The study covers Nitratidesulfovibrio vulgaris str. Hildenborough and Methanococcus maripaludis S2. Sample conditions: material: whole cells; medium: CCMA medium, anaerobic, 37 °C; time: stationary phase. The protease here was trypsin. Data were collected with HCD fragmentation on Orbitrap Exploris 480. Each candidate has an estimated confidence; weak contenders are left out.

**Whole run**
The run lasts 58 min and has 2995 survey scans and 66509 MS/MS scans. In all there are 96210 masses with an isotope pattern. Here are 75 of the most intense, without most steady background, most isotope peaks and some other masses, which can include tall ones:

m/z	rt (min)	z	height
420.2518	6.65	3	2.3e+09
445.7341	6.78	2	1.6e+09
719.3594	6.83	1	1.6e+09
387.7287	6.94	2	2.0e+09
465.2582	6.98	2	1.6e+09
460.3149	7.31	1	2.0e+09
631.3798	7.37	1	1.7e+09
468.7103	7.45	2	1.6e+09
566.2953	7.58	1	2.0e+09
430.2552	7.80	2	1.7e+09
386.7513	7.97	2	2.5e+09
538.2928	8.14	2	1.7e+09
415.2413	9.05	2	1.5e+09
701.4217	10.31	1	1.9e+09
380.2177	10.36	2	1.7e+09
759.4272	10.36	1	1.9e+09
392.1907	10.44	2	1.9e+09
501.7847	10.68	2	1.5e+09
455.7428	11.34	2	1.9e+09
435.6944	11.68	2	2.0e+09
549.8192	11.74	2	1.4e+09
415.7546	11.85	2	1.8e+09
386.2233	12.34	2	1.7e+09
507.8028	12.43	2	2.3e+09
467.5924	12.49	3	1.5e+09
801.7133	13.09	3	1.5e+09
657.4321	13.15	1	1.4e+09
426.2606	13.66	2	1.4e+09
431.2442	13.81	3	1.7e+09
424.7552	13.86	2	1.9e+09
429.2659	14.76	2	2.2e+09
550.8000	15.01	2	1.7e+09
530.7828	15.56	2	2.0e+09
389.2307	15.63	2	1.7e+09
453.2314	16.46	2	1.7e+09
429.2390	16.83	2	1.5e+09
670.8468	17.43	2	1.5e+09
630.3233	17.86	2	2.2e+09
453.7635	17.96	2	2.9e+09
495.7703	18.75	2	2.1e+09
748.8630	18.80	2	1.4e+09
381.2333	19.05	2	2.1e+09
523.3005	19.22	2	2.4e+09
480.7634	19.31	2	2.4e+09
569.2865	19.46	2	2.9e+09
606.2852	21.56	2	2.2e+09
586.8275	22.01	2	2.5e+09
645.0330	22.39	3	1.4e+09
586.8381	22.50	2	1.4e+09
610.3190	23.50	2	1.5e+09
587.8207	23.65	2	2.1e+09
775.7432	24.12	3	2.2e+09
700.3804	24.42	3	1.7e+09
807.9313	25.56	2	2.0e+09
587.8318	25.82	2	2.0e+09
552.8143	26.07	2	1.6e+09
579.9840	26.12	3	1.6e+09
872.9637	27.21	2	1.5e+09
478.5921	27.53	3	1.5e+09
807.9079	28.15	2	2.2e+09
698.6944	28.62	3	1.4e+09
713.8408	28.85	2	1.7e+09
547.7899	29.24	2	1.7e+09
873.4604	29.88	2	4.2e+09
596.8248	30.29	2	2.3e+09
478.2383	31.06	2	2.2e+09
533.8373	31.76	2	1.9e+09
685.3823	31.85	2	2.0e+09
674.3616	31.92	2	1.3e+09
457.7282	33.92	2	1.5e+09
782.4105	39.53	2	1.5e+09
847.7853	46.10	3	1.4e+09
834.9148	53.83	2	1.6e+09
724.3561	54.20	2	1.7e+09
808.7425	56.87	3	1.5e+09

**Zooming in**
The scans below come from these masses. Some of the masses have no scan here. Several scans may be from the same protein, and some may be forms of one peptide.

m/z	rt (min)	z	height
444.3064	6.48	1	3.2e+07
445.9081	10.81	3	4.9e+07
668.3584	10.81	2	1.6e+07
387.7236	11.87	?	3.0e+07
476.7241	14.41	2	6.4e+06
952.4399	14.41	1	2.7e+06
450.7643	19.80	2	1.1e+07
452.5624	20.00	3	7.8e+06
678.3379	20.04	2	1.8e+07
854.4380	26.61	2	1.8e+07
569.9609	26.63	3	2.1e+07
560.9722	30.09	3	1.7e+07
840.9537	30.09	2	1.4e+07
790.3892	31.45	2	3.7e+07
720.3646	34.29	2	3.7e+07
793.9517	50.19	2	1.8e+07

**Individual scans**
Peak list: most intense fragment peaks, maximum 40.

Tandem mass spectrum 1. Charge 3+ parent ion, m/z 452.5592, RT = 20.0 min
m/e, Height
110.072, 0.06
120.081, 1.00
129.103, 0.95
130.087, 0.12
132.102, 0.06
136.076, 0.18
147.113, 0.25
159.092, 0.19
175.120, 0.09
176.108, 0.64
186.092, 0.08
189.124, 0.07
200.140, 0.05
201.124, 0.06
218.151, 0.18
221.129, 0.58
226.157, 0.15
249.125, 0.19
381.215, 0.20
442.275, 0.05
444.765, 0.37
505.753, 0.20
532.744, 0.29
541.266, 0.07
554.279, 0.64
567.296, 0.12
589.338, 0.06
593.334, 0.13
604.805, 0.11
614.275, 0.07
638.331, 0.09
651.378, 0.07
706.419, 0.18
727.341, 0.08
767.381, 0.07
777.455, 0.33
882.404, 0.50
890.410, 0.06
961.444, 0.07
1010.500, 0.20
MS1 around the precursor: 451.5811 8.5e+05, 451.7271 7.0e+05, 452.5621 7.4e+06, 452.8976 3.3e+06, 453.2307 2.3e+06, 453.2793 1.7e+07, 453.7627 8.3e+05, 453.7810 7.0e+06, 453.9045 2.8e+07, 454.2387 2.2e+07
Ion assignments: y_1 +K = 147.113 | y_2 +A = 218.151 | y_3 +Y = 381.215 | y_4 +W = 567.296 | y_5 +A = 638.331 | y_6 +E = 767.381 | y_7 +D = 882.404 | y_8 +K = 1010.500 | y_8(2+) = 505.753 | y_9(2+) +P = 554.279 | y_10(2+) +T = 604.805 | b_2 +FT = 249.125 | y_1-18 = 129.103 | y_1-17 = 130.087 | y_2-18 = 200.140 | y_2-17 = 201.124 | a_2 = 221.129 | internal PK = 226.157 | internal PKDEA = 541.266 | internal PKDEAW = 727.341 | immonium F = 120.081 | immonium Y = 136.076 | immonium W = 159.092
Assignment: FTPKDEAWYAK (0.90)

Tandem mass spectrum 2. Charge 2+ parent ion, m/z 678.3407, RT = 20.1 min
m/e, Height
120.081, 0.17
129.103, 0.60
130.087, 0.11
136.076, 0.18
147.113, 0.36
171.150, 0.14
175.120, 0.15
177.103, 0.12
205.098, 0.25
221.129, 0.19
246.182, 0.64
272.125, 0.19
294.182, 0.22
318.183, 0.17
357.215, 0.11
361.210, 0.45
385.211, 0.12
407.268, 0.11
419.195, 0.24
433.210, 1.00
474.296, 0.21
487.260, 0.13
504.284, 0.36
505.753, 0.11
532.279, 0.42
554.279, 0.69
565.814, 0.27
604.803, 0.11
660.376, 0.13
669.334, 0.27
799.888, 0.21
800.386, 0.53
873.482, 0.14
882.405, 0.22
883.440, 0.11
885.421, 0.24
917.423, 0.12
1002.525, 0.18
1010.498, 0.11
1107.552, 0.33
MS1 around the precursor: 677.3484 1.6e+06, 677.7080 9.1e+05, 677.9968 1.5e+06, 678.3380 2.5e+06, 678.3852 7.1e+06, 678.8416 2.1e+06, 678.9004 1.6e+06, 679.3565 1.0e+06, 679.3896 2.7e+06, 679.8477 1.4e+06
Same neutral mass as scan 1, in a different charge state and at about the same time. The peaks in common include that scan's y_1, y_7, y_8, y_8(2+), y_9(2+) and y_10(2+).
Ion assignments: y_1 +K = 147.113 | y_7 = 882.405 | y_8 +K = 1010.498 | y_8(2+) = 505.753 | y_9 +P = 1107.552 | y_9(2+) = 554.279 | y_10(2+) +T = 604.803 | y_1-18 = 129.103 | y_1-17 = 130.087 | a_2 = 221.129 | a_3 = 318.183 | prec-18(2+) = 669.334 | immonium F = 120.081 | immonium Y = 136.076
Assignment: FTPKDEAWYAK (0.99)

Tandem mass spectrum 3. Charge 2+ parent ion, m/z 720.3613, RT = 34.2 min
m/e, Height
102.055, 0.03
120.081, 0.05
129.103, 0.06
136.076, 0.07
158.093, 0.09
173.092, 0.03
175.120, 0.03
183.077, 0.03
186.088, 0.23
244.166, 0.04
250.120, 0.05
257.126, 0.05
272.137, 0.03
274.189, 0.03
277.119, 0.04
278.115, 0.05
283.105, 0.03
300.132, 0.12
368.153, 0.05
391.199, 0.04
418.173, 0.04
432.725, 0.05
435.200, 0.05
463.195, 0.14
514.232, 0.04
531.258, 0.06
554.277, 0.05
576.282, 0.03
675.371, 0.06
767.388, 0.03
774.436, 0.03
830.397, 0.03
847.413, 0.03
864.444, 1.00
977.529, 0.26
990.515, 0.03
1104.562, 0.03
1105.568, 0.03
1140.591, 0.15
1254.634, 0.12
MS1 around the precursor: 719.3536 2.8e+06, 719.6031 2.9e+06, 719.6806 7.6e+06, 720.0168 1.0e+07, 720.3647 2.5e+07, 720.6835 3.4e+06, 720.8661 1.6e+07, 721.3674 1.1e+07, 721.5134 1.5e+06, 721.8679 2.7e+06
Ion assignments: y_1 +R = 175.120 | y_4 +FMT = 554.277 | y_6 +NV = 767.388 | y_7 +P = 864.444 | y_7(2+) = 432.725 | y_8 +L = 977.529 | y_9 +Y = 1140.591 | y_10 +N = 1254.634 | b_2 +NA = 186.088 | b_3 +N = 300.132 | b_4 +Y = 463.195 | b_5 +L = 576.282 | y_7-17 = 847.413 | b_3-17 = 283.105 | a_2 = 158.093 | a_3 = 272.137 | a_4 = 435.200 | internal NY-28 = 250.120 | internal NY = 278.115 | internal NYL = 391.199 | immonium F = 120.081 | immonium Y = 136.076
Assignment: NANYLPNVFMTR (0.99)
Probably co-isolated: EAGQLFEFMNSEVSSEKPK, 3+, precursor 719.68. Ions: y_2 = 244.166 | y_6 = 675.371 | y_7 = 774.436 | y_9 = 990.515 | y_10 = 1104.562

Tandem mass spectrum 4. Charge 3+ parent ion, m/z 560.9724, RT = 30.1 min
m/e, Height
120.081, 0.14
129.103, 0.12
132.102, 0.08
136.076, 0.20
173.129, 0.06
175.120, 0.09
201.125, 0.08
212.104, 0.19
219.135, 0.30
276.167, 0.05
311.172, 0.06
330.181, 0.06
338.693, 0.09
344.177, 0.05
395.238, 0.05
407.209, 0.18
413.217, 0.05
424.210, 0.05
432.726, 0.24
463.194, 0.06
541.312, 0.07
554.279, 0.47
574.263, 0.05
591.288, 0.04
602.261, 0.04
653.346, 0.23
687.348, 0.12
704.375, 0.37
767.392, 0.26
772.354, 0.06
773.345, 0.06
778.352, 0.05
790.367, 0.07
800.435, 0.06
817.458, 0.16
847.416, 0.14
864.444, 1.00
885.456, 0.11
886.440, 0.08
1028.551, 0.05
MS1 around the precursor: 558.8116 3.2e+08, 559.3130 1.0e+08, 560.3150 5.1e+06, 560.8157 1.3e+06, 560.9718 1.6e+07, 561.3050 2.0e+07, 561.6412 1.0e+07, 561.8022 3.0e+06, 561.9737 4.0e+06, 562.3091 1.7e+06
Compared with scan 3, this peptide measures about 241.19 Da heavier. Shared peaks include that scan's y_1, y_4, y_6, y_7 and y_7(2+). Moved by the same mass: scan 3's b_3 to 541.312 (b_5 here), b_4 to 704.375 (b_6 here), b_5 to 817.458 (b_7 here).
Ion assignments: y_1 +R = 175.120 | y_2 +T = 276.167 | y_3 +M = 407.209 | y_4 +F = 554.279 | y_5 +V = 653.346 | y_6 +N = 767.392 | y_7 +P = 864.444 | y_7(2+) = 432.726 | b_5 = 541.312 | b_6 +Y = 704.375 | b_7 +L = 817.458 | b_9 +PN = 1028.551 | y_7-17 = 847.416 | y_7-17(2+) = 424.210 | b_6-17 = 687.348 | b_6-17(2+) = 344.177 | b_7-17 = 800.435 | internal PN = 212.104 | internal PNV = 311.172 | internal NANY = 463.194 | immonium F = 120.081 | immonium Y = 136.076
Assignment: IKNANYLPNVFMTR (0.99)

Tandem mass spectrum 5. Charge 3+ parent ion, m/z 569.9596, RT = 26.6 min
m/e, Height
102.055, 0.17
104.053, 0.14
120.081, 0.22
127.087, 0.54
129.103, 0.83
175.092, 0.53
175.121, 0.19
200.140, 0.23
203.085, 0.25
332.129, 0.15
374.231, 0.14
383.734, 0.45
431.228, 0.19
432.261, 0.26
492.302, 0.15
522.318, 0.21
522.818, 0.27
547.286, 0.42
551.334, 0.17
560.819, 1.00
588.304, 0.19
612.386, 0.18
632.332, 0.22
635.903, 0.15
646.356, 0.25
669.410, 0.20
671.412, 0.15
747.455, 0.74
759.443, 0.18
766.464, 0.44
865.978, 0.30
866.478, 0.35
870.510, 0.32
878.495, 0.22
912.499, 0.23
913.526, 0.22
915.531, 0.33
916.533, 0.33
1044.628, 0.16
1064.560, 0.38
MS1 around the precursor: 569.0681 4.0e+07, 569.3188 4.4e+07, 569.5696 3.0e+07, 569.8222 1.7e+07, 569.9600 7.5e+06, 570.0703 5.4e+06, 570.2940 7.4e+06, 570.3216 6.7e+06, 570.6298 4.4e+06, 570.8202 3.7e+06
Ion assignments: y_4 = 551.334 | y_6 +PV = 747.455 | y_6(2+) = 374.231 | y_7 +M = 878.495 | y_9 +GE = 1064.560 | y_11(2+) +AQ = 632.332 | b_2 +AM = 203.085 | b_3 +E = 332.129 | y_1-18 = 129.103 | y_10-17(2+) = 588.304 | a_2 = 175.092 | immonium E = 102.055 | immonium M = 104.053 | immonium F = 120.081
Assignment: AMELAQGEMPVTFRK (0.99)
Probably co-isolated: KSGASIDDTELIKGVLVDKER, 4+, precursor 569.07. Ions: y_1 = 175.121 | b_5 = 431.228 | y_3 = 432.261 | y_4 = 547.286 | y_5 = 646.356 | y_6 = 759.443 | y_8 = 915.531

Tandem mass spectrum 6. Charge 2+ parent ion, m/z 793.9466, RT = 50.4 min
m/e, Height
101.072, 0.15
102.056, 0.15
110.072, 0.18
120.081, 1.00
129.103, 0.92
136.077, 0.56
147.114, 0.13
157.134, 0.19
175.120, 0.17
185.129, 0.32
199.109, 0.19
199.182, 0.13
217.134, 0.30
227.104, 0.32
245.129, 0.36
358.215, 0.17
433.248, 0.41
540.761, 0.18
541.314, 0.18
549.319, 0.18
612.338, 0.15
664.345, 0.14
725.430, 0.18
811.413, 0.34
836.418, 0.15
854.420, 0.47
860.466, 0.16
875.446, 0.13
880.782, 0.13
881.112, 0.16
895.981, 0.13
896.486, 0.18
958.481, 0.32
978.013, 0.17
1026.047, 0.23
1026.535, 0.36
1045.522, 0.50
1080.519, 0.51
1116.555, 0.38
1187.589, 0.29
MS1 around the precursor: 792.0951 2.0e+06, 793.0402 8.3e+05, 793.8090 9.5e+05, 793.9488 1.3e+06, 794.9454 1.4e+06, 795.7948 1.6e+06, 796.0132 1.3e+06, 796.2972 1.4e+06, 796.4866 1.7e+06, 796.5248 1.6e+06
Ion assignments: y_4 = 433.248 | b_2 +AL = 185.129 | b_6 = 612.338 | b_7 +L = 725.430 | a_2 = 157.134 | immonium Q = 101.072 | immonium F = 120.081
Assignment: ALLQADLLASGTPFLG (0.90)

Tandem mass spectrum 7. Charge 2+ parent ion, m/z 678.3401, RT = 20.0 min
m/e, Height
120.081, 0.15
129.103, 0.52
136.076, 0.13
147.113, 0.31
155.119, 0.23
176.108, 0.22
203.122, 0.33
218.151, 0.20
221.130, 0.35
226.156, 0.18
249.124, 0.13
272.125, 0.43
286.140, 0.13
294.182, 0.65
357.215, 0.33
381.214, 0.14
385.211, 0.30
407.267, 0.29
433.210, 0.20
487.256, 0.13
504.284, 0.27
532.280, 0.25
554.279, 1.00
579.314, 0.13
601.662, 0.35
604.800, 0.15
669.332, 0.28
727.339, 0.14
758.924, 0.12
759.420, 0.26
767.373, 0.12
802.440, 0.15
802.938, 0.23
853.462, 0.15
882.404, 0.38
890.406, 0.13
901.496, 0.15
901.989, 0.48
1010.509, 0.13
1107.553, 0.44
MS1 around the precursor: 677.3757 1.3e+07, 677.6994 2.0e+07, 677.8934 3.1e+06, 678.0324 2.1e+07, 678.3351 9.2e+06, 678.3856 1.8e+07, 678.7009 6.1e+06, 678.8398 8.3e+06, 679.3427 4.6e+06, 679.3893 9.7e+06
The same precursor as scan 2 and at about the same time. Shared peaks include scan 2's y_1, y_7, y_9, y_9(2+) and y_10(2+).
Ion assignments: y_1 +K = 147.113 | y_2 +A = 218.151 | y_3 +Y = 381.214 | y_6 +EAW = 767.373 | y_7 +D = 882.404 | y_9 +PK = 1107.553 | y_9(2+) = 554.279 | y_10(2+) +T = 604.800 | b_2 +FT = 249.124 | y_1-18 = 129.103 | a_2 = 221.130 | prec-18(2+) = 669.332 | internal PKDEAW = 727.339 | immonium F = 120.081 | immonium Y = 136.076
Assignment: FTPKDEAWYAK (0.99)

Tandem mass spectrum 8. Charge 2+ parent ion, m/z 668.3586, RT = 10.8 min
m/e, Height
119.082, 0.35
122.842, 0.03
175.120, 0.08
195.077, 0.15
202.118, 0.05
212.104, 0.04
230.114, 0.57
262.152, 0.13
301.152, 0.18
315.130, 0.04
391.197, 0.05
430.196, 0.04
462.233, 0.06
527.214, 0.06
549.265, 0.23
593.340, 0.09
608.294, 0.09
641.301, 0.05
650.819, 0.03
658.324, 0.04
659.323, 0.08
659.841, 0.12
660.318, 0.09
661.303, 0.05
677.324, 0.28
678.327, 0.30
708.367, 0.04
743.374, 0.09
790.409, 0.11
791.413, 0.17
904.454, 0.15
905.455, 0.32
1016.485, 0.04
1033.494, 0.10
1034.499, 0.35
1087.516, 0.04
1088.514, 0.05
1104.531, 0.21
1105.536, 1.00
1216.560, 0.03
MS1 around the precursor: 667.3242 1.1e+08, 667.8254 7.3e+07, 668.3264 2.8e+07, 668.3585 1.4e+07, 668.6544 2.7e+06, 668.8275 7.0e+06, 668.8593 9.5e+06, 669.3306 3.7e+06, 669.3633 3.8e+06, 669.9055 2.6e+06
Ion assignments: y_1 +R = 175.120 | y_5 = 593.340 | y_6 +D = 708.367 | b_6 = 743.374 | prec-17(2+) = 659.841
Assignment: KVREDDLYAAR (0.90)
Probably co-isolated: TQAENLQSAESR, 2+, precursor 667.32. Ions: b_2 = 230.114 | y_2 = 262.152 | b_3 = 301.152 | b_4 = 430.196 | y_4 = 462.233 | y_5 = 549.265 | y_6 = 677.324 | y_7 = 790.409 | y_8 = 904.454 | y_9 = 1033.494 | y_10 = 1104.531

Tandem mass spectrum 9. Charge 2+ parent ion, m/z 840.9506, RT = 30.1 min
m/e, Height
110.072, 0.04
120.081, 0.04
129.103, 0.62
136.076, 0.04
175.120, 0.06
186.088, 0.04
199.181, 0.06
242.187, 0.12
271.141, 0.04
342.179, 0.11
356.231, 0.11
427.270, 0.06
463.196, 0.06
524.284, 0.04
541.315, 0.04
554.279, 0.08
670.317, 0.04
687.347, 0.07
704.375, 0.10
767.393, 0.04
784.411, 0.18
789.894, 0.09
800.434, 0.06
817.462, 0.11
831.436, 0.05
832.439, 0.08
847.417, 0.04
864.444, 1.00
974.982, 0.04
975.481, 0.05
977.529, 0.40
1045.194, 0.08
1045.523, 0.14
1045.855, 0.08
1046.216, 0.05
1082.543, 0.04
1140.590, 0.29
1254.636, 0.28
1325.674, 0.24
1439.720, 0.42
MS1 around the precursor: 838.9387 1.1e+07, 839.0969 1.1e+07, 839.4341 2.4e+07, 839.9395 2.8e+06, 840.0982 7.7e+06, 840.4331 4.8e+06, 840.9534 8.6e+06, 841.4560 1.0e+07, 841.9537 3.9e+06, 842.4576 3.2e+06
Same neutral mass as scan 4, at another charge and at about the same time. Recurring here: scan 4's b_5, b_6, b_7, y_1, y_4, y_6 and y_7.
Ion assignments: y_1 +R = 175.120 | y_4 +FMT = 554.279 | y_6 +NV = 767.393 | y_7 +P = 864.444 | y_8 +L = 977.529 | y_9 +Y = 1140.590 | y_10 +N = 1254.636 | y_11 +A = 1325.674 | y_12 +N = 1439.720 | y_13(2+) +K = 784.411 | b_2 +IK = 242.187 | b_3 +N = 356.231 | b_4 +A = 427.270 | b_5 +N = 541.315 | b_6 +Y = 704.375 | b_7 +L = 817.462 | y_7-17 = 847.417 | b_5-17 = 524.284 | b_6-17 = 687.347 | b_7-17 = 800.434 | prec-17(2+) = 832.439 | internal NA = 186.088 | internal NANY = 463.196 | immonium F = 120.081 | immonium Y = 136.076
Assignment: IKNANYLPNVFMTR (0.99)

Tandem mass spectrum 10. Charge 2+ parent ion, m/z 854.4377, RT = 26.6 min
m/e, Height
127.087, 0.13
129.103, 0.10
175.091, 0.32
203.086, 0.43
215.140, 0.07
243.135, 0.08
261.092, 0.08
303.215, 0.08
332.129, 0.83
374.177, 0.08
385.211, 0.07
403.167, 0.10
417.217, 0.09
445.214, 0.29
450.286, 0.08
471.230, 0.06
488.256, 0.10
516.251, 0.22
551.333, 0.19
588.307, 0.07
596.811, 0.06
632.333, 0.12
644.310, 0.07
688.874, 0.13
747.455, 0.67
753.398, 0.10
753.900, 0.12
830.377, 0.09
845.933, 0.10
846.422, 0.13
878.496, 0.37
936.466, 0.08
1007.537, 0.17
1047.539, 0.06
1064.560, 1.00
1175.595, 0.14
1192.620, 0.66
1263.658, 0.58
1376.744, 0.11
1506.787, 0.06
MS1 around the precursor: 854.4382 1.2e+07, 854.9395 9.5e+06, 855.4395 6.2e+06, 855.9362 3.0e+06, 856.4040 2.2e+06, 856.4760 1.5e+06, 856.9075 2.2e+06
The same neutral mass as scan 5, in a different charge state and at about the same time. The peaks in common include that scan's b_2, b_3, y_4, y_6, y_7, y_9 and y_11(2+).
Ion assignments: y_2 +RK = 303.215 | y_3 +F = 450.286 | y_4 +T = 551.333 | y_6 +PV = 747.455 | y_7 +M = 878.496 | y_8 +E = 1007.537 | y_9 +G = 1064.560 | y_10 +Q = 1192.620 | y_10(2+) = 596.811 | y_11 +A = 1263.658 | y_11(2+) = 632.333 | y_12 +L = 1376.744 | y_12(2+) = 688.874 | y_13(2+) +E = 753.398 | b_2 +AM = 203.086 | b_3 +E = 332.129 | b_4 +L = 445.214 | b_5 +A = 516.251 | b_6 +Q = 644.310 | b_8 +GE = 830.377 | y_1-18 = 129.103 | y_9-17 = 1047.539 | y_10-17 = 1175.595 | a_2 = 175.091 | a_4 = 417.217 | a_5 = 488.256 | internal EL-28 = 215.140 | internal EL = 243.135 | internal ME = 261.092 | internal MEL = 374.177 | y_13(2+)+i = 753.900
Assignment: AMELAQGEMPVTFRK (0.99)

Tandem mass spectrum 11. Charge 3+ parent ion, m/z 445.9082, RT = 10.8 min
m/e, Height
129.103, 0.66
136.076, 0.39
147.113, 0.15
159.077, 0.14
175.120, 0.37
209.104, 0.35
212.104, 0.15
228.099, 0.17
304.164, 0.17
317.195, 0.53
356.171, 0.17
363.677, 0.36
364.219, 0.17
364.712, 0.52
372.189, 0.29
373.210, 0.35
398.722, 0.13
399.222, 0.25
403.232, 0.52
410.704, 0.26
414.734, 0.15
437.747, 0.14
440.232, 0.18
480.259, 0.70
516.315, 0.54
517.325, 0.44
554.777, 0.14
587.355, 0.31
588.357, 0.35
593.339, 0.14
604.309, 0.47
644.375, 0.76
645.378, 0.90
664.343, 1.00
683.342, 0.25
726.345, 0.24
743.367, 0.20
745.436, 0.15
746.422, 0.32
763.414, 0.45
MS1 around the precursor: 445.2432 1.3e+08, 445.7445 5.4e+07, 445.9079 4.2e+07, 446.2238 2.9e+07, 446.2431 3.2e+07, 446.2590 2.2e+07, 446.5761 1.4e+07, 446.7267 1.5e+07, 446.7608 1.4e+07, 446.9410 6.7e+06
The same neutral mass as scan 8, in a different charge state and at about the same time. The peaks in common include scan 8's b_6, y_1 and y_5.
Ion assignments: y_1 +R = 175.120 | y_3 +AA = 317.195 | y_4 +Y = 480.259 | y_5 +L = 593.339 | y_9(2+) = 554.777 | y_10(2+) +V = 604.309 | b_6 = 743.367 | b_6(2+) = 372.189 | b_6-17 = 726.345 | b_6-17(2+) = 363.677 | prec-17(3+) = 440.232 | immonium Y = 136.076
Assignment: KVREDDLYAAR (0.99)
Probably co-isolated: GSTGALVER, 2+, precursor 445.24. Ions: y_2 = 304.164 | y_3 = 403.232 | y_4 = 516.315 | y_5 = 587.355 | y_6 = 644.375

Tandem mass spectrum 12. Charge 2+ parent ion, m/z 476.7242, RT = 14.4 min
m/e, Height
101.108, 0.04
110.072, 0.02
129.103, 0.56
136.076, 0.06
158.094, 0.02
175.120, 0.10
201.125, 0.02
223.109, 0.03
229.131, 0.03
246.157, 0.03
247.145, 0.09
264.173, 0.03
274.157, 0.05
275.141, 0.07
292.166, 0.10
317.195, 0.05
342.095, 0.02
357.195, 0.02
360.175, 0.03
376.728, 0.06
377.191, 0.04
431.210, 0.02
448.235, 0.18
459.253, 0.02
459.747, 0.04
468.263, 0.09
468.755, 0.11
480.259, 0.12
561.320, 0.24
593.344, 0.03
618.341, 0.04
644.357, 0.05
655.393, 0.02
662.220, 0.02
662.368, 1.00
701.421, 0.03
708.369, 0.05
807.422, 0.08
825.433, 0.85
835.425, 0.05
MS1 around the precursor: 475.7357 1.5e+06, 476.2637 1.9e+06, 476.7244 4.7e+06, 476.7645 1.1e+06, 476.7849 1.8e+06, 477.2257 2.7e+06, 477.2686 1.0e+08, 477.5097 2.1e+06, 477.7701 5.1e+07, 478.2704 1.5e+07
Against scan 8, the neutral mass is about 383.27 Da lighter. Shared peaks include scan 8's y_1, y_5 and y_6.
Ion assignments: y_1 +R = 175.120 | y_2 +A = 246.157 | y_3 +A = 317.195 | y_4 +Y = 480.259 | y_5 +L = 593.344 | y_6 +D = 708.369 | y_1-17 = 158.094 | y_2-17 = 229.131 | b_3-18 = 342.095 | immonium Y = 136.076
Assignment: EDDLYAAR (0.90)
Probably co-isolated: KYTLAMAR, 2+, precursor 477.27. Ions: b_2 = 292.166 | y_4 = 448.235 | y_5 = 561.320 | y_6 = 662.368 | y_7 = 825.433

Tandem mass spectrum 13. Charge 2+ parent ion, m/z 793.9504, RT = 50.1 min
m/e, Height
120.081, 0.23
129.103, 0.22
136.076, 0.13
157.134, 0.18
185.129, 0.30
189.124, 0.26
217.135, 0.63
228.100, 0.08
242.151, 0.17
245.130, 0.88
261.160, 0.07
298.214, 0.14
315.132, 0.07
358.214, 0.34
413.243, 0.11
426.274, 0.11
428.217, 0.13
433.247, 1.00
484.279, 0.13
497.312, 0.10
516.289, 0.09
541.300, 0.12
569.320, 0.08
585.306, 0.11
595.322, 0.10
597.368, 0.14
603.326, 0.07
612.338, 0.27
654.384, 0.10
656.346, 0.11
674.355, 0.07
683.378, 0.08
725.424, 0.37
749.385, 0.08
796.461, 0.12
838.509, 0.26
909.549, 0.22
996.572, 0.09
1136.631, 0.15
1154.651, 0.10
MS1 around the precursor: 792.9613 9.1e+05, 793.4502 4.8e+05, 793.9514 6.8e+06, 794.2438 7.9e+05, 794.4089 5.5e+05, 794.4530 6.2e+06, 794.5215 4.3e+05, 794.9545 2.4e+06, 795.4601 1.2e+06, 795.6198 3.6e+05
Same precursor as scan 6 and at about the same time. Recurring here: scan 6's b_2, b_6, b_7 and y_4.
Ion assignments: y_2 +LG = 189.124 | y_4 +PF = 433.247 | y_8 = 749.385 | b_2 +AL = 185.129 | b_3 +L = 298.214 | b_4 +Q = 426.274 | b_5 +A = 497.312 | b_6 +D = 612.338 | b_7 +L = 725.424 | b_8 +L = 838.509 | b_9 +A = 909.549 | b_10 +S = 996.572 | b_12 +GT = 1154.651 | y_5-18 = 516.289 | b_12-18 = 1136.631 | a_2 = 157.134 | internal PF-28 = 217.135 | internal LQ = 242.151 | internal PF = 245.130 | internal FL = 261.160 | internal QAD = 315.132 | internal PFL = 358.214 | internal ADLL = 413.243 | internal LQAD = 428.217 | immonium F = 120.081
Assignment: ALLQADLLASGTPFLG (0.99)

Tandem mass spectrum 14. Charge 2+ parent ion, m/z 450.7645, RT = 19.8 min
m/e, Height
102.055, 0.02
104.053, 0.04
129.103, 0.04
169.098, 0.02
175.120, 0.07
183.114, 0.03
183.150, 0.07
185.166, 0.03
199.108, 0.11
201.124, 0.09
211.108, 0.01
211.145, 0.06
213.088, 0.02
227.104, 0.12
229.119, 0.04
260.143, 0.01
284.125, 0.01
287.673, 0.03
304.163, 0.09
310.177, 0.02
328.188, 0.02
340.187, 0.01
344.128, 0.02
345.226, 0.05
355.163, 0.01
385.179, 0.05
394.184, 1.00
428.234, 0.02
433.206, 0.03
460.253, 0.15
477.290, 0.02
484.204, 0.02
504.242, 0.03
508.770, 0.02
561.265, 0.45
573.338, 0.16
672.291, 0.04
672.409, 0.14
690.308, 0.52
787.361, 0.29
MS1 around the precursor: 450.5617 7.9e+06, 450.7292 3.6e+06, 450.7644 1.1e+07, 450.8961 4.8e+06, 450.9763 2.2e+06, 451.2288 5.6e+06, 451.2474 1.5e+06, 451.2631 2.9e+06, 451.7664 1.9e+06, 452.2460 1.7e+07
Ion assignments: y_1 +R = 175.120 | y_3 +VA = 345.226 | y_4 +D = 460.253 | y_5 +I = 573.338 | y_6 +V = 672.409 | b_2 +EV = 229.119 | b_3 +V = 328.188 | b_2-18 = 211.108 | b_3-18 = 310.177 | a_1 = 102.055 | a_2 = 201.124
Assignment: EVVIDVAR (0.99)

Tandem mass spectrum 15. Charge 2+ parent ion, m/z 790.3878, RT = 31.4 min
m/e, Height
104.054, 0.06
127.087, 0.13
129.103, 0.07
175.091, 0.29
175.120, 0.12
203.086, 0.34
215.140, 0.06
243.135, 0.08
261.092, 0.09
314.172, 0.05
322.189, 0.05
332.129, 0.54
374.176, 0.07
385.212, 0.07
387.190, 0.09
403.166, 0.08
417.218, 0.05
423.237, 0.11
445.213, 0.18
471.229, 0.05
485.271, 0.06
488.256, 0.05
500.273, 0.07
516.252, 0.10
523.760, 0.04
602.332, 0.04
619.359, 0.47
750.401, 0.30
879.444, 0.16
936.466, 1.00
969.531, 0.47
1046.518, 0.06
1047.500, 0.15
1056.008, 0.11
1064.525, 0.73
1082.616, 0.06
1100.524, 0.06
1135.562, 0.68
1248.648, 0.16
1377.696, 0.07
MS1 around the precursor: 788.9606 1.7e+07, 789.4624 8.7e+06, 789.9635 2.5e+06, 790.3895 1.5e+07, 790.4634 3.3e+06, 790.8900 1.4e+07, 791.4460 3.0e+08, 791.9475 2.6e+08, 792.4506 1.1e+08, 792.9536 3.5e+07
Against scan 5, this peptide measures about 128.10 Da lighter. Recurring here: scan 5's b_2 and b_3. Shifted by that mass: scan 5's y_4 to 423.237 (y_3 here), y_6 to 619.359 (y_5 here), y_7 to 750.401 (y_6 here), y_9 to 936.466 (y_8 here).
Ion assignments: y_1 +R = 175.120 | y_2 +F = 322.189 | y_3 +T = 423.237 | y_5 +PV = 619.359 | y_6 +M = 750.401 | y_7 +E = 879.444 | y_8 +G = 936.466 | y_9 +Q = 1064.525 | y_10 +A = 1135.562 | y_11 +L = 1248.648 | y_12 +E = 1377.696 | b_2 +AM = 203.086 | b_3 +E = 332.129 | b_4 +L = 445.213 | b_5 +A = 516.252 | y_5-17 = 602.332 | y_9-18 = 1046.518 | y_9-17 = 1047.500 | y_9-18(2+) = 523.760 | a_2 = 175.091 | a_4 = 417.218 | a_5 = 488.256 | internal EL-28 = 215.140 | internal EL = 243.135 | internal ME = 261.092 | internal ELA = 314.172 | internal MEL = 374.176 | immonium M = 104.054
Assignment: AMELAQGEMPVTFR (0.99)

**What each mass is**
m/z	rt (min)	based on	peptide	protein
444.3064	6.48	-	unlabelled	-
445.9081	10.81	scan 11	KVREDDLYAAR	Aminotransferase, class IV (Q726Q9)
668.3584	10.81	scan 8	KVREDDLYAAR	Aminotransferase, class IV (Q726Q9)
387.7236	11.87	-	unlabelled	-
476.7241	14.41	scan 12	EDDLYAAR	Aminotransferase, class IV (Q726Q9)
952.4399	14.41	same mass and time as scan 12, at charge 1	EDDLYAAR	Aminotransferase, class IV (Q726Q9)
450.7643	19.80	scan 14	EVVIDVAR	Aminotransferase, class IV (Q726Q9)
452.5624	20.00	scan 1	FTPKDEAWYAK	Aminotransferase, class IV (Q726Q9)
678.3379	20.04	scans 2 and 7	FTPKDEAWYAK	Aminotransferase, class IV (Q726Q9)
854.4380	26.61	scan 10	AMELAQGEMPVTFRK	Aminotransferase, class IV (Q726Q9)
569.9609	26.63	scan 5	AMELAQGEMPVTFRK	Aminotransferase, class IV (Q726Q9)
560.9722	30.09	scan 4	IKNANYLPNVFMTR	Aminotransferase, class IV (Q726Q9)
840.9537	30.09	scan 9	IKNANYLPNVFMTR	Aminotransferase, class IV (Q726Q9)
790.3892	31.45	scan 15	AMELAQGEMPVTFR	Aminotransferase, class IV (Q726Q9)
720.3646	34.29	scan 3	NANYLPNVFMTR	Aminotransferase, class IV (Q726Q9)
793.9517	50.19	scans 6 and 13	ALLQADLLASGTPFLG	Aminotransferase, class IV (Q726Q9)

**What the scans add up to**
- Scans 1, 2, 3, 4, 5, 6, 7, 8, 9, 10, 11, 12, 13, 14 and 15: 9 peptides of Aminotransferase, class IV (DVU_3047, Q726Q9, Nitratidesulfovibrio vulgaris). These scans cover residues 99-106, 145-155, 174-187, 240-264 and 300-315 of its 315 residues.